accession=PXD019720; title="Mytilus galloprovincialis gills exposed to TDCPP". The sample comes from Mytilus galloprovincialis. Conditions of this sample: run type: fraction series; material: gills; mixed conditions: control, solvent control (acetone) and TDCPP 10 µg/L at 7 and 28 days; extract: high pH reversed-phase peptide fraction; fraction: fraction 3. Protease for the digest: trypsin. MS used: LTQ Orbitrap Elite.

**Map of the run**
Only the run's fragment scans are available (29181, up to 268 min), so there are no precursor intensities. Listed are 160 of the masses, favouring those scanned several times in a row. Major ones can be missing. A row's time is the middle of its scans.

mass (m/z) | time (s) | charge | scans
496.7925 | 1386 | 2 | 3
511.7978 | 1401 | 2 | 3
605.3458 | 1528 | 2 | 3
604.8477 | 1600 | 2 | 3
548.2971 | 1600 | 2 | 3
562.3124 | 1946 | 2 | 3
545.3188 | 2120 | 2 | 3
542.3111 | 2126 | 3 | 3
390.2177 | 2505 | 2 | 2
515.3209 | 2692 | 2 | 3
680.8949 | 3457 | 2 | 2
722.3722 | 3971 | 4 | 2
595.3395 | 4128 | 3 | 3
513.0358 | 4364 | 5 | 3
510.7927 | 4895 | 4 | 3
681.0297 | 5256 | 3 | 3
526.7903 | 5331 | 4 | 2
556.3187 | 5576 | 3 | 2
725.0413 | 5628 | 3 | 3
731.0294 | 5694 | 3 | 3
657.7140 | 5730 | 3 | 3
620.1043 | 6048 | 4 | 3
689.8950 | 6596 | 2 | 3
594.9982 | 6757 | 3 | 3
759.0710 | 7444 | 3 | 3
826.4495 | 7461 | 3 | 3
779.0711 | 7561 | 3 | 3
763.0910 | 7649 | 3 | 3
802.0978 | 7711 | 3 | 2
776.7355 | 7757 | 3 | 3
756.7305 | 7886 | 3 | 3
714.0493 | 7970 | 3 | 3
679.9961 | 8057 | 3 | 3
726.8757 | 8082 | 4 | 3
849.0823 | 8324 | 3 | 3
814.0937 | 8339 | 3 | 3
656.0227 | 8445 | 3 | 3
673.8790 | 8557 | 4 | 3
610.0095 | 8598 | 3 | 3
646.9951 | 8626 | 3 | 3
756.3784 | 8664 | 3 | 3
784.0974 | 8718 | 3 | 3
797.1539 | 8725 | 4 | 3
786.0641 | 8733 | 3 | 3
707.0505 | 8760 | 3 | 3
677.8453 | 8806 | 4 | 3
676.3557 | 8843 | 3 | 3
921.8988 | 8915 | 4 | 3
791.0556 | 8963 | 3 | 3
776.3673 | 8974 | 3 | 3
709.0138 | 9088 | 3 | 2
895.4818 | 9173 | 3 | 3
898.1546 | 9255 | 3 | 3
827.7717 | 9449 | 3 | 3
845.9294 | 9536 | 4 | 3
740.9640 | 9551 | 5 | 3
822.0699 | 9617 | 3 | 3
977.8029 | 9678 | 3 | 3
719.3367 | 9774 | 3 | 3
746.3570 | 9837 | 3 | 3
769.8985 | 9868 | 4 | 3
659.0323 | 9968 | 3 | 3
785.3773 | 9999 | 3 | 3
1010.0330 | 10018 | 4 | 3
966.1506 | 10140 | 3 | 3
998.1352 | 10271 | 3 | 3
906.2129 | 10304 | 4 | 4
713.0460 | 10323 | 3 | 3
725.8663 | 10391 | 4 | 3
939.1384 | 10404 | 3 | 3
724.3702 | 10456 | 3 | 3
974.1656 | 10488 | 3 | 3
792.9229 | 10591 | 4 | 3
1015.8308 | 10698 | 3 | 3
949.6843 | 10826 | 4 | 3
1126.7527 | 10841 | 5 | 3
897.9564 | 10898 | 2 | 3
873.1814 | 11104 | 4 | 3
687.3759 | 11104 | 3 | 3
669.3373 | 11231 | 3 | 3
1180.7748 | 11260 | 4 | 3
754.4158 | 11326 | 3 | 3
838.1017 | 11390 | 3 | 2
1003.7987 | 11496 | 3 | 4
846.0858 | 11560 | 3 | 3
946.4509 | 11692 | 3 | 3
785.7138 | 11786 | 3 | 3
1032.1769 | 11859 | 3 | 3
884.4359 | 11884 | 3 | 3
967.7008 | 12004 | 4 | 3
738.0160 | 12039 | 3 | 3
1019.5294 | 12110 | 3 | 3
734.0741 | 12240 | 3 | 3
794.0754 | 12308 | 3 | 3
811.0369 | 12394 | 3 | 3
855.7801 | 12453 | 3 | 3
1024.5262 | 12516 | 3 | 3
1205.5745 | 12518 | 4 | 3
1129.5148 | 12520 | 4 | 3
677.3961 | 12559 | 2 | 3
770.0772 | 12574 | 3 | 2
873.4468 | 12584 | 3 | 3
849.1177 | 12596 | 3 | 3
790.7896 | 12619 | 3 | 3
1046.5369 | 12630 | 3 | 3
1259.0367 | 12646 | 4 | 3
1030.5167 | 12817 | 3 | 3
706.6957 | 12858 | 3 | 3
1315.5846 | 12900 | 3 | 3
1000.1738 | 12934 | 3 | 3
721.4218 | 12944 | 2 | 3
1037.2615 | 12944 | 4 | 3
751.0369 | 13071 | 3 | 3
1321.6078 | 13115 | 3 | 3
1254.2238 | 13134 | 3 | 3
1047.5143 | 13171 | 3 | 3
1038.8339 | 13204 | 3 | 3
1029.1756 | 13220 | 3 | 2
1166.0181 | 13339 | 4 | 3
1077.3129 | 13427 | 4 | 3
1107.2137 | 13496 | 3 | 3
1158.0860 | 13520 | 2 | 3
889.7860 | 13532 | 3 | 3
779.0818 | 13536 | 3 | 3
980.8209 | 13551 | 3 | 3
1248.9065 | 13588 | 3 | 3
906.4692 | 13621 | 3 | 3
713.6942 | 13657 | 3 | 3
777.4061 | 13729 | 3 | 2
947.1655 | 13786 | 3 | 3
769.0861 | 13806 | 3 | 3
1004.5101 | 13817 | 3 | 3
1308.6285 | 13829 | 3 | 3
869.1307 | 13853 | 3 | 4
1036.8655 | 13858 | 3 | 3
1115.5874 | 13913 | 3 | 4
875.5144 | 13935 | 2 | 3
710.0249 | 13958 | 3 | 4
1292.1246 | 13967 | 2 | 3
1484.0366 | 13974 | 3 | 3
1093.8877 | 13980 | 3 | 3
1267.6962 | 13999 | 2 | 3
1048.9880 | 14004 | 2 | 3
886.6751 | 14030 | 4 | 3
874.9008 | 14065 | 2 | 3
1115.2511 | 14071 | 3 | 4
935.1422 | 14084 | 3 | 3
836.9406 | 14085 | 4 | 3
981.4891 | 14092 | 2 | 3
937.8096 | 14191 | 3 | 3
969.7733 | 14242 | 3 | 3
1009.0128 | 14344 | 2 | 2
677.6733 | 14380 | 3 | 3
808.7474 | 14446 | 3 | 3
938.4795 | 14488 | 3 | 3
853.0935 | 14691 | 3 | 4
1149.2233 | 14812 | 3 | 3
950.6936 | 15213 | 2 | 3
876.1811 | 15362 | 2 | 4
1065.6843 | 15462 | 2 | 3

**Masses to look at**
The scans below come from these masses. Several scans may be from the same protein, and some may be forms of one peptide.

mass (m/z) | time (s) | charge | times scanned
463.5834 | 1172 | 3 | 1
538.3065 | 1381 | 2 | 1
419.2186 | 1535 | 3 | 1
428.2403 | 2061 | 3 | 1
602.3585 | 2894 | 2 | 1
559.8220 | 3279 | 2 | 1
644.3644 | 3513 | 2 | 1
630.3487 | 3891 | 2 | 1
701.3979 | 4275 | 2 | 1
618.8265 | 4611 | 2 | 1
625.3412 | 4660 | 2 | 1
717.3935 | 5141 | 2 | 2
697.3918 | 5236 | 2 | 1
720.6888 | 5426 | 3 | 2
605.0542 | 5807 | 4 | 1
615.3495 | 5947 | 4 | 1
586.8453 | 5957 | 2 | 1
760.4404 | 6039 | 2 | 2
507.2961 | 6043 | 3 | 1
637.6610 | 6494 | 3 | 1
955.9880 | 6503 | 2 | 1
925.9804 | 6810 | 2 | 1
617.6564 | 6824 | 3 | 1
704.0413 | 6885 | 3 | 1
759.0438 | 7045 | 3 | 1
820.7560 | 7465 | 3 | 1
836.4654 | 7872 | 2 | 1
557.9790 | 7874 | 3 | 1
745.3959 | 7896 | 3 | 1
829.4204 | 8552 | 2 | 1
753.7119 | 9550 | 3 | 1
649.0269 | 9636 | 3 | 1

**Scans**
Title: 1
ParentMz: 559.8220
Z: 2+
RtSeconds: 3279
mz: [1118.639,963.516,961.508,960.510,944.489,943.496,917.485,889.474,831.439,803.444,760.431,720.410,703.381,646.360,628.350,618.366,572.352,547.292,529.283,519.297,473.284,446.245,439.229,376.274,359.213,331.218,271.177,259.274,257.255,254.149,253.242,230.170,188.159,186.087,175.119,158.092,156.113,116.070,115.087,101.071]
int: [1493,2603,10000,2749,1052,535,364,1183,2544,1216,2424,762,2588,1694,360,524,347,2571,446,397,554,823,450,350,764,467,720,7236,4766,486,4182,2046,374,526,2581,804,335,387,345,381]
Fragment annotation: 703.381 b5 | 175.119 y1 | 547.292 b3 | 831.439 b6 | 760.431 y7 | 230.170 intact tag | 646.360 b4 | 1118.639 parent | 803.444 a6 | 446.245 b2 | 158.092 y1-NH3 | 359.213 b1 | 271.177 y2-NH3 | 473.284 y4 | 618.366 a4 | 331.218 a1 | 529.283 b3-H2O | 519.297 a3 | 101.071 imm. Q | 628.350 b4-H2O | 572.352 y5
Top candidate: [TMT6plex]-ESTVGQLR
Estimated probability: 99%
Source protein: EF-hand domain-containing protein (MGAL_10B074860, A0A8B6GHU1)

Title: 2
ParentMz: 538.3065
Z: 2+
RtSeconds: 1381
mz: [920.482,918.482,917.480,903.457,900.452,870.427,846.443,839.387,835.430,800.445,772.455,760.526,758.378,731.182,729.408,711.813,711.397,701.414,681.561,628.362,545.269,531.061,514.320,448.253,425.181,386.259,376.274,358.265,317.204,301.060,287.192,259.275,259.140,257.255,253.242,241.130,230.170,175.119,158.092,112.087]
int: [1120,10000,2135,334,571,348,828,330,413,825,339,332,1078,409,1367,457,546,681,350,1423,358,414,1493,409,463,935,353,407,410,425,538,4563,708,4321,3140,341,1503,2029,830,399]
Fragment annotation: 175.119 y1 | 230.170 intact tag | 514.320 b3 | 628.362 b4 | 729.408 b5 | 386.259 b2 | 158.092 y1-NH3 | 800.445 b6 | 259.140 y2-NH3 | 701.414 a5 | 711.397 b5-H2O | 287.192 b1 | 448.253 y4 | 358.265 a2 | 112.087 imm. R-NH3 | 545.269 y5-NH3 | 772.455 a6
Top candidate: [TMT6plex]-GVQNTATR
Estimated probability: 99%
Source protein: Laminin G domain-containing protein (MGAL_10B064576, A0A8B6BK20)

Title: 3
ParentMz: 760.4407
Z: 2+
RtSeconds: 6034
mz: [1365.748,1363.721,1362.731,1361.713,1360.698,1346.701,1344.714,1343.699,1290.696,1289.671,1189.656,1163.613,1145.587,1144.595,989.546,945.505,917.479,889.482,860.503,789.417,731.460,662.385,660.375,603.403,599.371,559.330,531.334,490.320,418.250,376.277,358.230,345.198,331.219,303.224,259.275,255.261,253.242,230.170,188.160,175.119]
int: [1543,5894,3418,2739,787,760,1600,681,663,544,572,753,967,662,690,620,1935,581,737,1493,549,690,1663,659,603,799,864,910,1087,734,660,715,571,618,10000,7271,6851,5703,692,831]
Fragment annotation: 230.170 intact tag | 917.479 b6 | 660.375 b4 | 789.417 b5 | 418.250 b2 | 490.320 y2 | 531.334 b3 | 860.503 y5 | 376.277 y1 | 989.546 y6 | 1144.595 b8 | 603.403 y3 | 303.224 a1 | 889.482 a6 | 1189.656 y8 | 331.219 b1 | 731.460 y4
Top candidate: [TMT6plex]-TSLEEQLNK[TMT6plex]
Estimated probability: 99%
Source protein: Actinin alpha (MGAL_10B074205, A0A8B6H3U1)

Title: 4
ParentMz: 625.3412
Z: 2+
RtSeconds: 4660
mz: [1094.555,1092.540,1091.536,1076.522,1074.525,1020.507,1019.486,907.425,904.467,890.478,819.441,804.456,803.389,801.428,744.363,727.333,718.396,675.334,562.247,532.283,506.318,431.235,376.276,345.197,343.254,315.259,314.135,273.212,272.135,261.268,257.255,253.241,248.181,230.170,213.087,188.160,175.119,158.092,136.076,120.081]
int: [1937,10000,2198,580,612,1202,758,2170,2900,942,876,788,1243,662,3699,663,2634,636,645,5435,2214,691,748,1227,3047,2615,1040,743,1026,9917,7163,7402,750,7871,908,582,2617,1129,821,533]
Fragment annotation: 230.170 intact tag | 532.283 y6 | 744.363 y8 | 343.254 b1 | 718.396 b4 | 175.119 y1 | 315.259 a1 | 506.318 b2 | 907.425 y9 | 158.092 y1-NH3 | 314.135 int(PDT) | 272.135 y3-NH3 | 890.478 b6 | 819.441 b5 | 136.076 imm. Y | 431.235 y5 | 727.333 y8-NH3 | 801.428 b5-H2O
Top candidate: [TMT6plex]-LYPDTAAGGR
Estimated probability: 99%
Source protein: Nesprin-1 (MGAL_10B088968, A0A8B6F2T3)

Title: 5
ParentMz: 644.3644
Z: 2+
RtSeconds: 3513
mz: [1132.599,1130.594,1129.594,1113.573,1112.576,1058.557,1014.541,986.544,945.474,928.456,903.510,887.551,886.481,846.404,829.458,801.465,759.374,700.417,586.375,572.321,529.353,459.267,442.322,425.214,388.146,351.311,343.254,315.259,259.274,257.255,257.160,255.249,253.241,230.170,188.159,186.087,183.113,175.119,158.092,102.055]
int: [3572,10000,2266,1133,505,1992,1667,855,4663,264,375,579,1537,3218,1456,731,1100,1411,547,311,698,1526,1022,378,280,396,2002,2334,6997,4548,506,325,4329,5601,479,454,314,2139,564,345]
Fragment annotation: 230.170 intact tag | 945.474 y10 | 846.404 y9 | 315.259 a1 | 175.119 y1 | 343.254 b1 | 1014.541 b9 | 886.481 b8 | 459.267 y4 | 829.458 b7 | 700.417 b6 | 759.374 y8 | 442.322 b2 | 986.544 a9 | 801.465 a7 | 529.353 b3 | 158.092 y1-NH3 | 586.375 b4 | 257.160 y2-NH3 | 102.055 imm. E
Top candidate: [TMT6plex]-IVSGGGEGQVR
Estimated probability: 99%
Source protein: Cilia- and flagella-associated protein 52 (MGAL_10B001366, A0A8B6F1U6)

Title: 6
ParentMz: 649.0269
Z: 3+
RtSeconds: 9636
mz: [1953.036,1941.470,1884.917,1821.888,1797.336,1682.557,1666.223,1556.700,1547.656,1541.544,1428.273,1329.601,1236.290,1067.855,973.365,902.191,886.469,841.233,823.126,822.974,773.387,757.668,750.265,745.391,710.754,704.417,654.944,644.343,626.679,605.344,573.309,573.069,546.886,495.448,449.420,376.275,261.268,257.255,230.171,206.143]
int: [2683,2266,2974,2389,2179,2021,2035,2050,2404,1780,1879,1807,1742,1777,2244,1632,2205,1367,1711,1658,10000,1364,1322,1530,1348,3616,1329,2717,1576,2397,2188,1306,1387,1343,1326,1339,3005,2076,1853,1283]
Fragment annotation: 773.387 b5 | 704.417 y4 | 644.343 b4 | 605.344 y3 | 886.469 b6 | 573.309 b3 | 230.171 intact tag | 745.391 a5 | 376.275 y1
Top candidate: [TMT6plex]-IDDAELQNIVNDK[TMT6plex]
Estimated probability: 99%
Source protein: Transforming growth factor-beta-induced protein (MGAL_10B071309, A0A8B6C1U1)

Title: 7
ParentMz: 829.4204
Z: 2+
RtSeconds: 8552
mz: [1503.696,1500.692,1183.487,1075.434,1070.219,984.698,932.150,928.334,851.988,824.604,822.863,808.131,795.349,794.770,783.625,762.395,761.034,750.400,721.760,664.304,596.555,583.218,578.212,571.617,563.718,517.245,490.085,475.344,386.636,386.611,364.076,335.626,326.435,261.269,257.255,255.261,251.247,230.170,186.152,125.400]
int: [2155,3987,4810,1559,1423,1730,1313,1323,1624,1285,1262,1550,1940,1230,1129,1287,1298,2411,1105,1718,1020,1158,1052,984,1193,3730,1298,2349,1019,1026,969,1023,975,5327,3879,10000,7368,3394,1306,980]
Fragment annotation: 1183.487 b8 | 517.245 b3 | 230.170 intact tag | 750.400 y4 | 475.344 y2 | 795.349 b5 | 664.304 b4
Top candidate: [TMT6plex]-DGDFMLC[Carbamidomethyl]DVK[TMT6plex]
Estimated probability: 99%
Source protein: Uncharacterized protein (MGAL_10B091240, A0A8B6BMA1)

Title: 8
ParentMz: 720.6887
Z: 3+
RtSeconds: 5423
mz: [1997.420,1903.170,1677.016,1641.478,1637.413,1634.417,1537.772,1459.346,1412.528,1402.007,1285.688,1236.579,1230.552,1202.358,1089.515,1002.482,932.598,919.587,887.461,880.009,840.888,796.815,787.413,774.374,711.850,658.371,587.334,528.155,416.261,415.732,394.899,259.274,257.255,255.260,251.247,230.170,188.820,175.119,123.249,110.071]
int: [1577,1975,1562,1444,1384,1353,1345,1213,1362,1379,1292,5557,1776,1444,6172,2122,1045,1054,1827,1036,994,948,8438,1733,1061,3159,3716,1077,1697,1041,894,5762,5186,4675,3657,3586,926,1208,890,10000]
Fragment annotation: 110.071 imm. H | 787.413 b5 | 1089.515 y9 | 1236.579 y10 | 587.334 b3 | 230.170 intact tag | 658.371 b4 | 1002.482 y8 | 887.461 y7 | 774.374 y6 | 416.261 y3 | 175.119 y1
Top candidate: [TMT6plex]-TQQAEHFSDLNEDIQR
Estimated probability: 99%
Source protein: Nesprin-1 (MGAL_10B088968, A0A8B6F2T3)

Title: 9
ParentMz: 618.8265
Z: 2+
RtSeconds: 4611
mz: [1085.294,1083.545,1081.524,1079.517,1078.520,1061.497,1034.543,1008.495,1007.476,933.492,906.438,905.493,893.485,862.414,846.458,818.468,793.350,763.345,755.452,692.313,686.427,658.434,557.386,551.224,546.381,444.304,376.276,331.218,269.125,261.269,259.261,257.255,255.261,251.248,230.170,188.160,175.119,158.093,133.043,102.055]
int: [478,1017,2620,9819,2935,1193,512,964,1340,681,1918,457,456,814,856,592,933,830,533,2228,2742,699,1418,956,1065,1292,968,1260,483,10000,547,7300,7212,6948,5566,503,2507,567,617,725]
Fragment annotation: 230.170 intact tag | 686.427 b4 | 175.119 y1 | 906.438 y7 | 557.386 b3 | 444.304 b2 | 331.218 b1 | 551.224 y4 | 793.350 y6 | 846.458 b5 | 102.055 imm. E | 658.434 a4 | 933.492 b6 | 133.043 imm. C(cam) | 818.468 a5 | 158.093 y1-NH3 | 905.493 a6
Top candidate: [TMT6plex]-TLLEC[Carbamidomethyl]SER
Estimated probability: 99%
Source protein: Nesprin-1 (MGAL_10B088968, A0A8B6F2T3)

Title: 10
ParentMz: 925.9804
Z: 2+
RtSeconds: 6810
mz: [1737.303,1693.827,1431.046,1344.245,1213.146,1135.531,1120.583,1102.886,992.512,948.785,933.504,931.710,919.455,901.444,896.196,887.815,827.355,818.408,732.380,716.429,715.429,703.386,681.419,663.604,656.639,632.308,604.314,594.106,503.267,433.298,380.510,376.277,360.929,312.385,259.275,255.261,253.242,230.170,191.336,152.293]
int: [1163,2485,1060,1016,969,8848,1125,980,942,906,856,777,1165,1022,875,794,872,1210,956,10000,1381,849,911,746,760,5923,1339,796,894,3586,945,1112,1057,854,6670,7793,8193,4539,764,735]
Fragment annotation: 716.429 y4 | 1135.531 b9 | 632.308 b4 | 230.170 intact tag | 433.298 y2 | 604.314 a4 | 818.408 b6 | 919.455 b7 | 1120.583 y8 | 376.277 y1 | 901.444 b7-H2O | 503.267 b3
Top candidate: [TMT6plex]-SGEEVSTTDPWGK[TMT6plex]
Estimated probability: 99%
Source protein: Uncharacterized protein (MGAL_10B091240, A0A8B6BMA1)

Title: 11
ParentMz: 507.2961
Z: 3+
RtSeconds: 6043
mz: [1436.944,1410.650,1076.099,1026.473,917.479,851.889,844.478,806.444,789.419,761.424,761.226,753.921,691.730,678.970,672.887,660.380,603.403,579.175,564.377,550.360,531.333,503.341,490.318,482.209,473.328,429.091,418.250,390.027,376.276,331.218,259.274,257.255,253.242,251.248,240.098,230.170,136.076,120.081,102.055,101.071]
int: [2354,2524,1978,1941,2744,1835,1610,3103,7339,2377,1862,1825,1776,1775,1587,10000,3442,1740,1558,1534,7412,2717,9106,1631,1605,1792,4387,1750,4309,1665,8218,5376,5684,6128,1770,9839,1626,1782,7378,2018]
The same neutral mass as scan 3, in a different charge state and at about the same time. The peaks in common include scan 3's b2, b3, b4, b5, b6, y1, y2 and y3.
Fragment annotation: 660.380 b4 | 230.170 intact tag | 490.318 y2 | 531.333 b3 | 102.055 imm. E | 789.419 b5 | 418.250 b2 | 376.276 y1 | 603.403 y3 | 917.479 b6 | 503.341 a3 | 761.424 a5 | 101.071 imm. Q | 331.218 b1
Top candidate: [TMT6plex]-TSLEEQLNK[TMT6plex]
Estimated probability: 99%
Source protein: Actinin alpha (MGAL_10B074205, A0A8B6H3U1)

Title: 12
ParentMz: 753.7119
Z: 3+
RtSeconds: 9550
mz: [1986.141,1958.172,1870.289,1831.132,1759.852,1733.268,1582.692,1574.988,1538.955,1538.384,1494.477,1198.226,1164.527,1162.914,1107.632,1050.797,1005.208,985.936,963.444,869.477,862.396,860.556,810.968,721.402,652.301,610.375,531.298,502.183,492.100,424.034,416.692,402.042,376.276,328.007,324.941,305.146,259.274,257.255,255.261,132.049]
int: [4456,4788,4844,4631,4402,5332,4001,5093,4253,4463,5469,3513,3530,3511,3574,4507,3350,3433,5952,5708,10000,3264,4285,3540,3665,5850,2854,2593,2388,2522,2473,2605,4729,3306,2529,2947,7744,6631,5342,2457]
Fragment annotation: 862.396 b6 | 963.444 b7 | 610.375 y3 | 869.477 y5 | 376.276 y1 | 721.402 y4-NH3 | 531.298 b3
Top candidate: [TMT6plex]-ETADTDTAEQVMQSFK[TMT6plex]
Estimated probability: 90%
Source protein: Actinin alpha (MGAL_10B074205, A0A8B6H3U1)

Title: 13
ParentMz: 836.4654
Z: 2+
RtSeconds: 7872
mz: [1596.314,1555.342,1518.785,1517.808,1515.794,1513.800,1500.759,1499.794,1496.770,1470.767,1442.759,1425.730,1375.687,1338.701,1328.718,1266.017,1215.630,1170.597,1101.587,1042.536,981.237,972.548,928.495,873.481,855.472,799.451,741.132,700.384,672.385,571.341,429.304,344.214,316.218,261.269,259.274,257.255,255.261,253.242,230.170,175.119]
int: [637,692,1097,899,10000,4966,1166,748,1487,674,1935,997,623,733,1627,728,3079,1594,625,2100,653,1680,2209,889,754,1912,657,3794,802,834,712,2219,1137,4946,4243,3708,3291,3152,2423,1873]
Fragment annotation: 700.384 b4 | 1215.630 y10 | 230.170 intact tag | 344.214 b1 | 928.495 b6 | 1042.536 b7 | 799.451 b5 | 175.119 y1 | 972.548 y8 | 1328.718 y11 | 1170.597 b8 | 316.218 a1 | 873.481 y7 | 571.341 b3 | 672.385 a4 | 855.472 y7-H2O | 429.304 a2 | 1101.587 y9
Top candidate: [TMT6plex]-NINEVENQILTR
Estimated probability: 99%
Source protein: Actinin alpha (MGAL_10B074205, A0A8B6H3U1)

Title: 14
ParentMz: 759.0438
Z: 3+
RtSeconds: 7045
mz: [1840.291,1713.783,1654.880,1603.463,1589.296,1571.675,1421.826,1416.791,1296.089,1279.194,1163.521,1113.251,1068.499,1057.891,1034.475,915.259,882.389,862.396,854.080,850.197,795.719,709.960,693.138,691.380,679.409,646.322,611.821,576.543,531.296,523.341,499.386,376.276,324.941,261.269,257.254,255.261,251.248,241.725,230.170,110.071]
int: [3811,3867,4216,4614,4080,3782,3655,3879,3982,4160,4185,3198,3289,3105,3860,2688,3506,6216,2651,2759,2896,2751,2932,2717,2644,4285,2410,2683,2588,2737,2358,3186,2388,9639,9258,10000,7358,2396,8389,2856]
Compared with scan 12, the neutral mass is about 16.00 Da heavier. The peaks in common include scan 12's b3, b6 and y1.
Fragment annotation: 230.170 intact tag | 862.396 b6 | 646.322 b4 | 1163.521 b9 | 1034.475 b8 | 376.276 y1 | 523.341 y2 | 531.296 b3
Top candidate: [TMT6plex]-ETADTDTAEQVM[Oxidation]QSFK[TMT6plex]
Estimated probability: 90%
Source protein: Actinin alpha (MGAL_10B074205, A0A8B6H3U1)

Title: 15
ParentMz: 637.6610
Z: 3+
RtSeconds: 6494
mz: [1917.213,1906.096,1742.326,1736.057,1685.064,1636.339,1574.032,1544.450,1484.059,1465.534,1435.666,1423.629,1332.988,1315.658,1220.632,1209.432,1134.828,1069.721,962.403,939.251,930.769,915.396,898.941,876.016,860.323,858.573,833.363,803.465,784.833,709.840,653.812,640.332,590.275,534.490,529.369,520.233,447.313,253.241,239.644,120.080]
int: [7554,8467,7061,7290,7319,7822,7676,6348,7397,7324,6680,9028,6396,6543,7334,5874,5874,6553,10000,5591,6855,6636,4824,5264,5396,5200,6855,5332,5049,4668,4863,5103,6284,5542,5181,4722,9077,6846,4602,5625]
Fragment annotation: 962.403 b6 | 447.313 y2 | 833.363 b5 | 590.275 b3 | 120.080 imm. F
Top candidate: [TMT6plex]-EAC[Carbamidomethyl]NEEFQNLAK[TMT6plex]
Estimated probability: 90%
Source protein: EF-hand domain-containing protein (MGAL_10B074860, A0A8B6GHU1)

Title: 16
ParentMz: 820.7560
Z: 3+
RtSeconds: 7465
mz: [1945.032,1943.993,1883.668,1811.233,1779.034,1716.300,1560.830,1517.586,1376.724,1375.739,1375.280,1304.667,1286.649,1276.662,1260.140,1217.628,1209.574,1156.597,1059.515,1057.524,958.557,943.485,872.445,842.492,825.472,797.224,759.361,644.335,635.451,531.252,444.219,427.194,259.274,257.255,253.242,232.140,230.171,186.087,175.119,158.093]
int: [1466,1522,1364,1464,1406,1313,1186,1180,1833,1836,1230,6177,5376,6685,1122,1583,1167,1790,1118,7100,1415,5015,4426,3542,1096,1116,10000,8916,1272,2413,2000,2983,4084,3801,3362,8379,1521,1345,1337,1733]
Fragment annotation: 759.361 y7 | 644.335 y6 | 232.140 y2 | 1057.524 y10 | 1276.662 a11 | 1304.667 b11 | 1286.649 b11-H2O | 943.485 y9 | 872.445 y8 | 842.492 b5 | 427.194 y4-NH3 | 531.252 y5 | 444.219 y4 | 1156.597 y11 | 158.093 y1-NH3 | 1217.628 b10 | 230.171 intact tag | 186.087 int(NA) | 175.119 y1 | 1059.515 y21++ | 825.472 b5-NH3
Top candidate: [TMT6plex]-IRDLDGSSSGSVNAIDLSPDGR
Estimated probability: 99%
Source protein: Cilia- and flagella-associated protein 52 (MGAL_10B001366, A0A8B6F1U6)

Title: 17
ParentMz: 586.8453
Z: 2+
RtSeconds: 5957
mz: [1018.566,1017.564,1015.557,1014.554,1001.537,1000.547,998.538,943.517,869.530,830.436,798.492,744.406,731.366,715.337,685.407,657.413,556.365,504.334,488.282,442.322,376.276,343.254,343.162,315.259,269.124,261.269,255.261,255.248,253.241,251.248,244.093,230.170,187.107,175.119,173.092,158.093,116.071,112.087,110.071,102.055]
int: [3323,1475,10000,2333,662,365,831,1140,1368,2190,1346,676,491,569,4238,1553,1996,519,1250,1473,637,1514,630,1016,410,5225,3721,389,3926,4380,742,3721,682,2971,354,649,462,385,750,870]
Fragment annotation: 685.407 b4 | 230.170 intact tag | 175.119 y1 | 830.436 y7 | 556.365 b3 | 657.413 a4 | 343.254 b1 | 442.322 b2 | 869.530 b6 | 798.492 b5 | 488.282 y4 | 315.259 a1 | 102.055 imm. E | 158.093 y1-NH3 | 343.162 int(VNE) | 731.366 y6 | 112.087 imm. R-NH3
Top candidate: [TMT6plex]-LVNELAER
Estimated probability: 99%
Source protein: Nesprin-1 (MGAL_10B088968, A0A8B6F2T3)

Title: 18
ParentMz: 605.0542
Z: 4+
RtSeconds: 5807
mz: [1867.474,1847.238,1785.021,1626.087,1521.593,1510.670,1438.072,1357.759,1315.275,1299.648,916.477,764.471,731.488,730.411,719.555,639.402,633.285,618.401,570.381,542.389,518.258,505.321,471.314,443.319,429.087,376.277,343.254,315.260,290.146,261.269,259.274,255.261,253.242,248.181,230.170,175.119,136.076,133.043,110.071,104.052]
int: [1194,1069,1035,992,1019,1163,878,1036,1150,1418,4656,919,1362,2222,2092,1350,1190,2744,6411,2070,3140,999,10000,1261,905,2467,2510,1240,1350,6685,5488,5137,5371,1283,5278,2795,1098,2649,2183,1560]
Fragment annotation: 471.314 b2 | 570.381 b3 | 230.170 intact tag | 916.477 b6 | 518.258 y4 | 175.119 y1 | 133.043 imm. C(cam) | 343.254 b1 | 730.411 b4 | 110.071 imm. H | 542.389 a3 | 104.052 imm. M | 1299.648 y9 | 290.146 y2 | 443.319 a2 | 315.260 a1 | 633.285 y5
Top candidate: [TMT6plex]-LQVC[Carbamidomethyl]ADMAGDK[TMT6plex]HDVEDR
Estimated probability: 99%
Source protein: Nesprin-1 (MGAL_10B088968, A0A8B6F2T3)

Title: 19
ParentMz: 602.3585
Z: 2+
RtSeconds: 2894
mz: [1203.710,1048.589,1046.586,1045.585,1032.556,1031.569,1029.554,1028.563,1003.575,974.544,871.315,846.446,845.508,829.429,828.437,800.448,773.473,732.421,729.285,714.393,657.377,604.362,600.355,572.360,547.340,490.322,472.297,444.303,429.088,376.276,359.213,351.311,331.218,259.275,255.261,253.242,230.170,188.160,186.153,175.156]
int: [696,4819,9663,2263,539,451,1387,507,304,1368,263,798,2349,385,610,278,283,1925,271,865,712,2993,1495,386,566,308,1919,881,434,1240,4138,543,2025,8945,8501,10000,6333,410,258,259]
Fragment annotation: 230.170 intact tag | 359.213 b1 | 604.362 y4 | 845.508 y6 | 331.218 a1 | 732.421 y5 | 472.297 b2 | 600.355 b3 | 376.276 y1 | 444.303 a2 | 714.393 b5 | 657.377 b4 | 1203.710 parent | 828.437 b6 | 547.340 y3 | 572.360 a3 | 490.322 y2 | 800.448 a6
Top candidate: [TMT6plex]-EIQGGNK[TMT6plex]
Estimated probability: 99%
Source protein: Uncharacterized protein (MGAL_10B091240, A0A8B6BMA1)

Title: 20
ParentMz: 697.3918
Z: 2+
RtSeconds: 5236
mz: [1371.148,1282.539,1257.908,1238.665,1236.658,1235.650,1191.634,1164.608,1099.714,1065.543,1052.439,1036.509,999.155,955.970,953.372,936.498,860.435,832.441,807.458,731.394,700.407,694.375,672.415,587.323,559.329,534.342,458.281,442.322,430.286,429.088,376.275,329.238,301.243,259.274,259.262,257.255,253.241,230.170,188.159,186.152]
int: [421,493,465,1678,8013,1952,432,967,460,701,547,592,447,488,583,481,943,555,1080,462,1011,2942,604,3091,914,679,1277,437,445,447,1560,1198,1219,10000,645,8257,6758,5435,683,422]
Fragment annotation: 230.170 intact tag | 587.323 b3 | 694.375 y4 | 376.275 y1 | 458.281 b2 | 301.243 a1 | 329.238 b1 | 807.458 y5 | 700.407 b4 | 860.435 b5 | 559.329 a3 | 1065.543 y7 | 534.342 y3 | 672.415 a4 | 832.441 a5 | 936.498 y6 | 430.286 a2
Top candidate: [TMT6plex]-VEEIC[Carbamidomethyl]GTK[TMT6plex]
Estimated probability: 99%
Source protein: UDP-glucose 4-epimerase (MGAL_10B002216, A0A8B6EYS4)

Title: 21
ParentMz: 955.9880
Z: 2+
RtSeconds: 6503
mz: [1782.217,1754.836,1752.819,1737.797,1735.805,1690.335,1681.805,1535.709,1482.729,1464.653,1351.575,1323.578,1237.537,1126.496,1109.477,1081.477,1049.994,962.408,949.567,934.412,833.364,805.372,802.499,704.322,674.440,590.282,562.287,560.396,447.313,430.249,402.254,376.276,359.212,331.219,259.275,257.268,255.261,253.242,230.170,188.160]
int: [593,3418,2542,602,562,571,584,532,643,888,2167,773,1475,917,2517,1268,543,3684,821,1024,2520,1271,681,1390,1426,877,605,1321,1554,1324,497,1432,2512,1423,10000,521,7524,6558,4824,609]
Same neutral mass as scan 15, at another charge and at about the same time. Recurring here: that scan's b3, b5, b6 and y2.
Fragment annotation: 230.170 intact tag | 962.408 b6 | 833.364 b5 | 1109.477 b7 | 359.212 b1 | 1351.575 b9 | 447.313 y2 | 1237.537 b8 | 376.276 y1 | 674.440 y4 | 331.219 a1 | 704.322 b4 | 430.249 b2 | 560.396 y3 | 805.372 a5 | 1081.477 a7 | 934.412 a6 | 1464.653 b10 | 590.282 b3 | 949.567 y6 | 1323.578 a9 | 802.499 y5 | 562.287 a3 | 1535.709 b11 | 402.254 a2
Top candidate: [TMT6plex]-EAC[Carbamidomethyl]NEEFQNLAK[TMT6plex]
Estimated probability: 99%
Source protein: EF-hand domain-containing protein (MGAL_10B074860, A0A8B6GHU1)

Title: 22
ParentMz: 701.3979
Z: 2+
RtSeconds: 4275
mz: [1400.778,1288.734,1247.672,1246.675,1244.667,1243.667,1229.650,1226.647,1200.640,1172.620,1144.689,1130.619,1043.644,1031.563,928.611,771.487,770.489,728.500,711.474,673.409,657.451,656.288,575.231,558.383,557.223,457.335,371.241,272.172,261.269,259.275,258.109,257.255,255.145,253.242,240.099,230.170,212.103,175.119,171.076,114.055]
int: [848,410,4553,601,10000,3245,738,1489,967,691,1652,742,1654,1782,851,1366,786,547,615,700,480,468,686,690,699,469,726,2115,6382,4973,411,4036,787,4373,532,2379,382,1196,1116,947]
Fragment annotation: 230.170 intact tag | 272.172 y2 | 1031.563 b8 | 1043.644 y7 | 1144.689 y8 | 175.119 y1 | 171.076 b2 | 114.055 b1 | 928.611 y6 | 255.145 y2-NH3 | 1130.619 b9 | 371.241 y3 | 673.409 int(DTVK[TMT6plex]) | 557.223 b6-H2O | 558.383 int(TVK[TMT6plex]) | 575.231 b6 | 711.474 y4-NH3 | 728.500 y4 | 240.099 b3-H2O | 657.451 int(TVK[TMT6plex]V) | 656.288 b7-H2O | 258.109 b3 | 1288.734 y10
Top candidate: [Acetyl]-AGSTDTVK[TMT6plex]VPR
Estimated probability: 99%
Source protein: Ubiquitin-conjugating enzyme E2 variant (MGAL_10B016282, A0A8B6BF35)

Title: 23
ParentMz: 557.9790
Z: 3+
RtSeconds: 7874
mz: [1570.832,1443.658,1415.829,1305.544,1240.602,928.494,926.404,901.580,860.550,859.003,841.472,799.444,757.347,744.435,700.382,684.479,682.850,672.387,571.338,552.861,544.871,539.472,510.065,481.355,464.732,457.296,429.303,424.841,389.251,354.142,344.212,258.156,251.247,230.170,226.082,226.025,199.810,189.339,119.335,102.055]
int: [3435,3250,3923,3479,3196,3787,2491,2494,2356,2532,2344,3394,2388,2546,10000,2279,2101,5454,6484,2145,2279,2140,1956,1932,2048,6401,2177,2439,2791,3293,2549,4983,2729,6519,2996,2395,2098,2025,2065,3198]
The same neutral mass as scan 13, at another charge and at about the same time. The peaks in common include that scan's b1, b3, b4, b5 and b6.
Fragment annotation: 700.382 b4 | 230.170 intact tag | 571.338 b3 | 457.296 b2 | 672.387 a4 | 258.156 y2-H2O | 928.494 b6 | 799.444 b5 | 102.055 imm. E | 389.251 y3 | 344.212 b1 | 744.435 y6 | 429.303 a2
Top candidate: [TMT6plex]-NINEVENQILTR
Estimated probability: 99%
Source protein: Actinin alpha (MGAL_10B074205, A0A8B6H3U1)

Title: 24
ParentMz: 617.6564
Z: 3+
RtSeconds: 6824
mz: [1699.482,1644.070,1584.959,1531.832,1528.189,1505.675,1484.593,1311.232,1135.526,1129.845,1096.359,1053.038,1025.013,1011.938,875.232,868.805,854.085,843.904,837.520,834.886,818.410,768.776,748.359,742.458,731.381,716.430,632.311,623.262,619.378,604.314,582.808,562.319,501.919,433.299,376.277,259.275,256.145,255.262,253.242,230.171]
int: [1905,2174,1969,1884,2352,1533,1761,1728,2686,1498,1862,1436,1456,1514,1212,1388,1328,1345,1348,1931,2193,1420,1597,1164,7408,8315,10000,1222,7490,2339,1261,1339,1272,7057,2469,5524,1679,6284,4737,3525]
The same neutral mass as scan 10, in a different charge state and at about the same time. The peaks in common include scan 10's b4, b6, b9, y1, y2 and y4.
Fragment annotation: 632.311 b4 | 716.430 y4 | 619.378 y3 | 731.381 b5 | 433.299 y2 | 230.171 intact tag | 1135.526 b9 | 376.277 y1 | 604.314 a4 | 818.410 b6
Top candidate: [TMT6plex]-SGEEVSTTDPWGK[TMT6plex]
Estimated probability: 99%
Source protein: Uncharacterized protein (MGAL_10B091240, A0A8B6BMA1)

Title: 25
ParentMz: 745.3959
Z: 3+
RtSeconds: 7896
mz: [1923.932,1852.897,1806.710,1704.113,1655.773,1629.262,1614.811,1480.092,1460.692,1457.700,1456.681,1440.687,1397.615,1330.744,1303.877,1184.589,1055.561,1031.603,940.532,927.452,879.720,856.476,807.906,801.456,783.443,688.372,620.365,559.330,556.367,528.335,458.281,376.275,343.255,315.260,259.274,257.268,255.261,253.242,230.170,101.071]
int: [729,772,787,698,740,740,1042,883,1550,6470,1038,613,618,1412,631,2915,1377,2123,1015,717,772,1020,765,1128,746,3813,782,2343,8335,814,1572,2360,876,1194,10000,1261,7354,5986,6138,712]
Fragment annotation: 556.367 y3-CH4SO | 230.170 intact tag | 688.372 b4 | 376.275 y1 | 559.330 b3 | 1055.561 b7-NH3 | 315.260 a1 | 801.456 b5 | 1614.811 b12 | 856.476 y6-CH4SO | 940.532 b6-NH3 | 343.255 b1 | 620.365 y3 | 807.906 b12++ | 783.443 b5-H2O
Top candidate: [TMT6plex]-LTDEIRDEIANDPM[Oxidation]K[TMT6plex]
Estimated probability: 90%
Source protein: EF-hand domain-containing protein (MGAL_10B074860, A0A8B6GHU1)

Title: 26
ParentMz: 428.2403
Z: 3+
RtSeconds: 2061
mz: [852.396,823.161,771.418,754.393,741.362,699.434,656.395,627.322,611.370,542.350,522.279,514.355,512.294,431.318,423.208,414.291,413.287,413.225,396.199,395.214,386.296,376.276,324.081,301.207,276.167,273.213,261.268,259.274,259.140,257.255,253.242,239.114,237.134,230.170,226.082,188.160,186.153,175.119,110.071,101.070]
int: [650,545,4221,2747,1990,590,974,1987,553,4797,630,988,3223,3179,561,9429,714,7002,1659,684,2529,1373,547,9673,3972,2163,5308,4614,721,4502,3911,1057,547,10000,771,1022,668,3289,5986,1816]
Fragment annotation: 230.170 intact tag | 301.207 b1 | 414.291 b2 | 413.225 y3 | 110.071 imm. H | 542.350 b3 | 771.418 b5 | 276.167 y2 | 175.119 y1 | 512.294 y4 | 754.393 b5-NH3 | 386.296 a2 | 273.213 a1 | 741.362 y6 | 627.322 y5 | 101.070 imm. Q | 396.199 y3-NH3 | 239.114 int(HT) | 514.355 a3 | 656.395 b4 | 259.140 y2-NH3 | 395.214 y3-H2O | 852.396 y7-NH3 | 237.134 int(VH)
Top candidate: [TMT6plex]-ALQNDVHTR
Estimated probability: 99%
Source protein: Nesprin-1 (MGAL_10B088968, A0A8B6F2T3)

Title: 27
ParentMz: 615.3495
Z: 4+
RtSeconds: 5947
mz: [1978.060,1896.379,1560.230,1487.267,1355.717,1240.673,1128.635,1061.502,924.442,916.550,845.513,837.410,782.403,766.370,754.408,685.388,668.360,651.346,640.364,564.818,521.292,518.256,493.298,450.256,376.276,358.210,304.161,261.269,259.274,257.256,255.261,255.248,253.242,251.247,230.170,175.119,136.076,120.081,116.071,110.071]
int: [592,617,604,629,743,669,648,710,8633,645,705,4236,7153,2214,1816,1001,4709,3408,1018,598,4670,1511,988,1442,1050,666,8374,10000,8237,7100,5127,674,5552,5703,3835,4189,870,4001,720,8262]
Fragment annotation: 304.161 y2 | 175.119 y1 | 230.170 intact tag | 518.256 y4 | 845.513 b3 | 1128.635 b6 | 916.550 b4 | 564.818 b6++
Top candidate: [TMT6plex]-K[TMT6plex]EEAPDINK[TMT6plex]LDVDER
Estimated probability: 90%
Source protein: peptidylprolyl isomerase (MGAL_10B054611, A0A8B6D5D3)
Probably co-isolated: [TMT6plex]-GYAFNHSADFETVR, charge 3, m/z 614.97; its peaks: 450.256 b2 | 521.292 b3 | 651.346 y5 | 668.360 b4 | 766.370 y6 | 782.403 b5 | 837.410 y7 | 924.442 y8 | 1061.502 y9

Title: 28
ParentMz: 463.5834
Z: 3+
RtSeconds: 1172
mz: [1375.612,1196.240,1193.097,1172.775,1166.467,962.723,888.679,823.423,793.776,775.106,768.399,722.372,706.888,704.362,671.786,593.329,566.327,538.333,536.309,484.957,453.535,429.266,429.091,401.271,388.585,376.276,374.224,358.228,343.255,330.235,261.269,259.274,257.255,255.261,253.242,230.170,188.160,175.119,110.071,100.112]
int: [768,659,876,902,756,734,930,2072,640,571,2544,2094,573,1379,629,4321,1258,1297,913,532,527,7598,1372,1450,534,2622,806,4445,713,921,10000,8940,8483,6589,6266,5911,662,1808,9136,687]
Fragment annotation: 110.071 imm. H | 429.266 b2 | 230.170 intact tag | 358.228 b1 | 593.329 y3 | 376.276 y1 | 722.372 y4 | 823.423 y5 | 401.271 a2 | 704.362 y4-H2O | 538.333 a3 | 566.327 b3 | 330.235 a1 | 536.309 y2
Top candidate: [TMT6plex]-QAHTEGC[Carbamidomethyl]K[TMT6plex]
Estimated probability: 99%
Source protein: Nuclear pore complex protein Nup37 (MGAL_10B045624, A0A8B6ECL3)

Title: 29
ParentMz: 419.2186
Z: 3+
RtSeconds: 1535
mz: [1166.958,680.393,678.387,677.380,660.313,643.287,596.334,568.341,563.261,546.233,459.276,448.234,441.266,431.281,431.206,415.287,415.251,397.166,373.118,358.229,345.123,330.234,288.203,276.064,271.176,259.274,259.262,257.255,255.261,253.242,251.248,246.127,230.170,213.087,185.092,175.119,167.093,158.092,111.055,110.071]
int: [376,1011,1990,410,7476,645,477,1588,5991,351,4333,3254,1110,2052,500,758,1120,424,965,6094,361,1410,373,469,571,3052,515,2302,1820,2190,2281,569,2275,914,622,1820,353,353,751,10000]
Fragment annotation: 110.071 imm. H | 660.313 y5 | 358.229 b1 | 563.261 y4 | 459.276 b2 | 448.234 y3 | 230.170 intact tag | 431.281 a2 | 175.119 y1 | 568.341 a3 | 330.234 a1 | 441.266 b2-H2O | 373.118 int(PDC[Carbamidomethyl]) | 213.087 int(PD) | 643.287 y5-NH3 | 185.092 int(PD-CO) | 271.176 y2-NH3 | 431.206 y3-NH3 | 596.334 b3 | 276.064 int(DC[Carbamidomethyl]) | 288.203 y2 | 158.092 y1-NH3 | 546.233 y4-NH3
Top candidate: [TMT6plex]-QTHPDC[Carbamidomethyl]LR
Estimated probability: 99%
Source protein: Nucleoside diphosphate kinase homolog 5 (MGAL_10B026190, A0A8B6DBB7)

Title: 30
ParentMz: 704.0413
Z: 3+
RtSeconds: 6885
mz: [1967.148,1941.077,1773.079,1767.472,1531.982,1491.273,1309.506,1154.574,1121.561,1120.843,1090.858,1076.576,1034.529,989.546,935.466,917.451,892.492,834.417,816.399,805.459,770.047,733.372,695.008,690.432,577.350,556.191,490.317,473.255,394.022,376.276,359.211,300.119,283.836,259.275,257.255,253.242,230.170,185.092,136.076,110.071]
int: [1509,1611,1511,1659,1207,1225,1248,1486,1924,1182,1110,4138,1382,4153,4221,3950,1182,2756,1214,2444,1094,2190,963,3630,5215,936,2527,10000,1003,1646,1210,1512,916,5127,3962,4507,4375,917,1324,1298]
Fragment annotation: 473.255 b2 | 577.350 y3 | 230.170 intact tag | 935.466 b6 | 989.546 y7 | 1076.576 y8 | 917.451 b6-H2O | 690.432 y4 | 834.417 b5 | 490.317 y2 | 805.459 y5 | 733.372 b4 | 1121.561 b8 | 376.276 y1 | 300.119 int(PSD) | 1034.529 b7 | 136.076 imm. Y | 816.399 b5-H2O | 359.211 b1 | 892.492 y6 | 185.092 int(SP)
Top candidate: [TMT6plex]-ENPYTTVSPSDISNK[TMT6plex]
Estimated probability: 99%
Source protein: Actinin alpha (MGAL_10B074205, A0A8B6H3U1)

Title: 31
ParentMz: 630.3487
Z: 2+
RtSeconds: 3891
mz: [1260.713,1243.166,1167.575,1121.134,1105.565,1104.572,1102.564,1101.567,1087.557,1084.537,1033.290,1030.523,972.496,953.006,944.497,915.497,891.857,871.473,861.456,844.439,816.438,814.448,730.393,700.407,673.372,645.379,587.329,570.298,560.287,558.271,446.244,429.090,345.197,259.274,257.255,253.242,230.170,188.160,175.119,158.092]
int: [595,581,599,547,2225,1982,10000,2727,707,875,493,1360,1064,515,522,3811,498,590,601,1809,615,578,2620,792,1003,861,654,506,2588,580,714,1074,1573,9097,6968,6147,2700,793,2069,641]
Fragment annotation: 915.497 y8 | 230.170 intact tag | 730.393 b5 | 560.287 b3 | 175.119 y1 | 844.439 b6 | 345.197 b1 | 972.496 b7 | 673.372 b4 | 645.379 a4 | 700.407 y6 | 446.244 b2 | 587.329 y5 | 158.092 y1-NH3 | 816.438 a6 | 814.448 y7 | 944.497 a7 | 570.298 y5-NH3
Top candidate: [TMT6plex]-DTNLGNQIR
Estimated probability: 99%
Source protein: Nesprin-1 (MGAL_10B088968, A0A8B6F2T3)

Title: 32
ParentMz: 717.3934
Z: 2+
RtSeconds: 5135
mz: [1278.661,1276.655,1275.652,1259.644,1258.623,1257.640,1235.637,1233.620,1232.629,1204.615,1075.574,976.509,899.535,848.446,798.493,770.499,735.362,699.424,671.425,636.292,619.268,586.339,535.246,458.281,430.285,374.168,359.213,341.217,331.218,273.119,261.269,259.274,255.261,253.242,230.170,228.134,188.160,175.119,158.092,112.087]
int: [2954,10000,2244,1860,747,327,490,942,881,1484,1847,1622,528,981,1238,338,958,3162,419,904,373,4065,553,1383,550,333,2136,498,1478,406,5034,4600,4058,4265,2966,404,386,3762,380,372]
Fragment annotation: 586.339 b3 | 175.119 y1 | 699.424 b4 | 230.170 intact tag | 359.213 b1 | 1075.574 y10 | 976.509 y9 | 331.218 a1 | 458.281 b2 | 798.493 b5 | 848.446 y8 | 735.362 y7 | 636.292 y6 | 535.246 y5 | 430.285 a2 | 899.535 b6 | 341.217 int(VQL) | 671.425 a4 | 273.119 y2-NH3 | 158.092 y1-NH3 | 619.268 y6-NH3 | 112.087 imm. R-NH3 | 770.499 a5 | 374.168 y3-NH3
Top candidate: [TMT6plex]-EVQLVTSGTDR
Estimated probability: 99%
Source protein: Cilia- and flagella-associated protein 52 (MGAL_10B001366, A0A8B6F1U6)

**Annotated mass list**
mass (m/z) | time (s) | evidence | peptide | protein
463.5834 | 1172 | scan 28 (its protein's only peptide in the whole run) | [TMT6plex]-QAHTEGC[Carbamidomethyl]K[TMT6plex] | Nuclear pore complex protein Nup37 (A0A8B6ECL3) (rests on one peptide)
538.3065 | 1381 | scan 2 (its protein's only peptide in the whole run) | [TMT6plex]-GVQNTATR | Laminin G domain-containing protein (A0A8B6BK20) (rests on one peptide)
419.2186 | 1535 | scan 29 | [TMT6plex]-QTHPDC[Carbamidomethyl]LR | Nucleoside diphosphate kinase homolog 5 (A0A8B6DBB7)
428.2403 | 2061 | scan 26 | [TMT6plex]-ALQNDVHTR | Nesprin-1 (A0A8B6F2T3)
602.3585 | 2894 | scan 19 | [TMT6plex]-EIQGGNK[TMT6plex] | Uncharacterized protein (A0A8B6BMA1)
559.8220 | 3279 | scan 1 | [TMT6plex]-ESTVGQLR | EF-hand domain-containing protein (A0A8B6GHU1)
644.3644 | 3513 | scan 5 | [TMT6plex]-IVSGGGEGQVR | Cilia- and flagella-associated protein 52 (A0A8B6F1U6)
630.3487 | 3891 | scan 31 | [TMT6plex]-DTNLGNQIR | Nesprin-1 (A0A8B6F2T3)
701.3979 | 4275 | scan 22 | [Acetyl]-AGSTDTVK[TMT6plex]VPR | Ubiquitin-conjugating enzyme E2 variant (A0A8B6BF35)
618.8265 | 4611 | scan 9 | [TMT6plex]-TLLEC[Carbamidomethyl]SER | Nesprin-1 (A0A8B6F2T3)
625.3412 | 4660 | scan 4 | [TMT6plex]-LYPDTAAGGR | Nesprin-1 (A0A8B6F2T3)
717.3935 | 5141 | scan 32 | [TMT6plex]-EVQLVTSGTDR | Cilia- and flagella-associated protein 52 (A0A8B6F1U6)
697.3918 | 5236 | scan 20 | [TMT6plex]-VEEIC[Carbamidomethyl]GTK[TMT6plex] | UDP-glucose 4-epimerase (A0A8B6EYS4)
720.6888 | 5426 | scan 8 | [TMT6plex]-TQQAEHFSDLNEDIQR | Nesprin-1 (A0A8B6F2T3)
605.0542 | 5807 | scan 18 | [TMT6plex]-LQVC[Carbamidomethyl]ADMAGDK[TMT6plex]HDVEDR | Nesprin-1 (A0A8B6F2T3)
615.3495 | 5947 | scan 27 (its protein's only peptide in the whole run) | [TMT6plex]-K[TMT6plex]EEAPDINK[TMT6plex]LDVDER | peptidylprolyl isomerase (A0A8B6D5D3) (rests on one peptide)
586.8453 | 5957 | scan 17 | [TMT6plex]-LVNELAER | Nesprin-1 (A0A8B6F2T3)
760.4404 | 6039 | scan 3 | [TMT6plex]-TSLEEQLNK[TMT6plex] | Actinin alpha (A0A8B6H3U1)
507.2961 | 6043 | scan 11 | [TMT6plex]-TSLEEQLNK[TMT6plex] | Actinin alpha (A0A8B6H3U1)
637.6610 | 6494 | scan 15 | [TMT6plex]-EAC[Carbamidomethyl]NEEFQNLAK[TMT6plex] | EF-hand domain-containing protein (A0A8B6GHU1)
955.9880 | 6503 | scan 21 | [TMT6plex]-EAC[Carbamidomethyl]NEEFQNLAK[TMT6plex] | EF-hand domain-containing protein (A0A8B6GHU1)
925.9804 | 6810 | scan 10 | [TMT6plex]-SGEEVSTTDPWGK[TMT6plex] | Uncharacterized protein (A0A8B6BMA1)
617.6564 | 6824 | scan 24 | [TMT6plex]-SGEEVSTTDPWGK[TMT6plex] | Uncharacterized protein (A0A8B6BMA1)
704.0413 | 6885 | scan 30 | [TMT6plex]-ENPYTTVSPSDISNK[TMT6plex] | Actinin alpha (A0A8B6H3U1)
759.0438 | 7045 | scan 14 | [TMT6plex]-ETADTDTAEQVM[Oxidation]QSFK[TMT6plex] | Actinin alpha (A0A8B6H3U1)
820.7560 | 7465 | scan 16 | [TMT6plex]-IRDLDGSSSGSVNAIDLSPDGR | Cilia- and flagella-associated protein 52 (A0A8B6F1U6)
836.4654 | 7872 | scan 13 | [TMT6plex]-NINEVENQILTR | Actinin alpha (A0A8B6H3U1)
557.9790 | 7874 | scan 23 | [TMT6plex]-NINEVENQILTR | Actinin alpha (A0A8B6H3U1)
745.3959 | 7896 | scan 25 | [TMT6plex]-LTDEIRDEIANDPM[Oxidation]K[TMT6plex] | EF-hand domain-containing protein (A0A8B6GHU1)
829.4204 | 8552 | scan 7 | [TMT6plex]-DGDFMLC[Carbamidomethyl]DVK[TMT6plex] | Uncharacterized protein (A0A8B6BMA1)
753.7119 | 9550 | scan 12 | [TMT6plex]-ETADTDTAEQVMQSFK[TMT6plex] | Actinin alpha (A0A8B6H3U1)
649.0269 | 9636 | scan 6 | [TMT6plex]-IDDAELQNIVNDK[TMT6plex] | Transforming growth factor-beta-induced protein (A0A8B6C1U1)

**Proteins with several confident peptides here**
- Scans 1, 15, 21 and 25: 3 peptides of EF-hand domain-containing protein (MGAL_10B074860, A0A8B6GHU1). These scans cover residues 4-15, 45-52 and 430-444 of its 558 residues.
- Scans 3, 11, 12, 13, 14, 23 and 30: 4 peptides of Actinin alpha (MGAL_10B074205, A0A8B6H3U1). These scans cover residues 398-412, 471-479, 536-547 and 628-643 of its 701 residues.
- Scans 4, 8, 9, 17, 18, 26 and 31: 7 peptides of Nesprin-1 (MGAL_10B088968, A0A8B6F2T3). These scans cover residues 209-224, 642-650, 724-740, 1197-1206, 1925-1933, 2661-2668 and 3171-3178 of its 3531 residues.
- Scans 5, 16 and 32: 3 peptides of Cilia- and flagella-associated protein 52 (MGAL_10B001366, A0A8B6F1U6). These scans cover residues 478-488, 569-579 and 592-613 of its 677 residues.
- Scans 7, 10, 19 and 24: 3 peptides of Uncharacterized protein (MGAL_10B091240, A0A8B6BMA1). These scans cover residues 47-56, 69-81 and 114-120 of its 140 residues.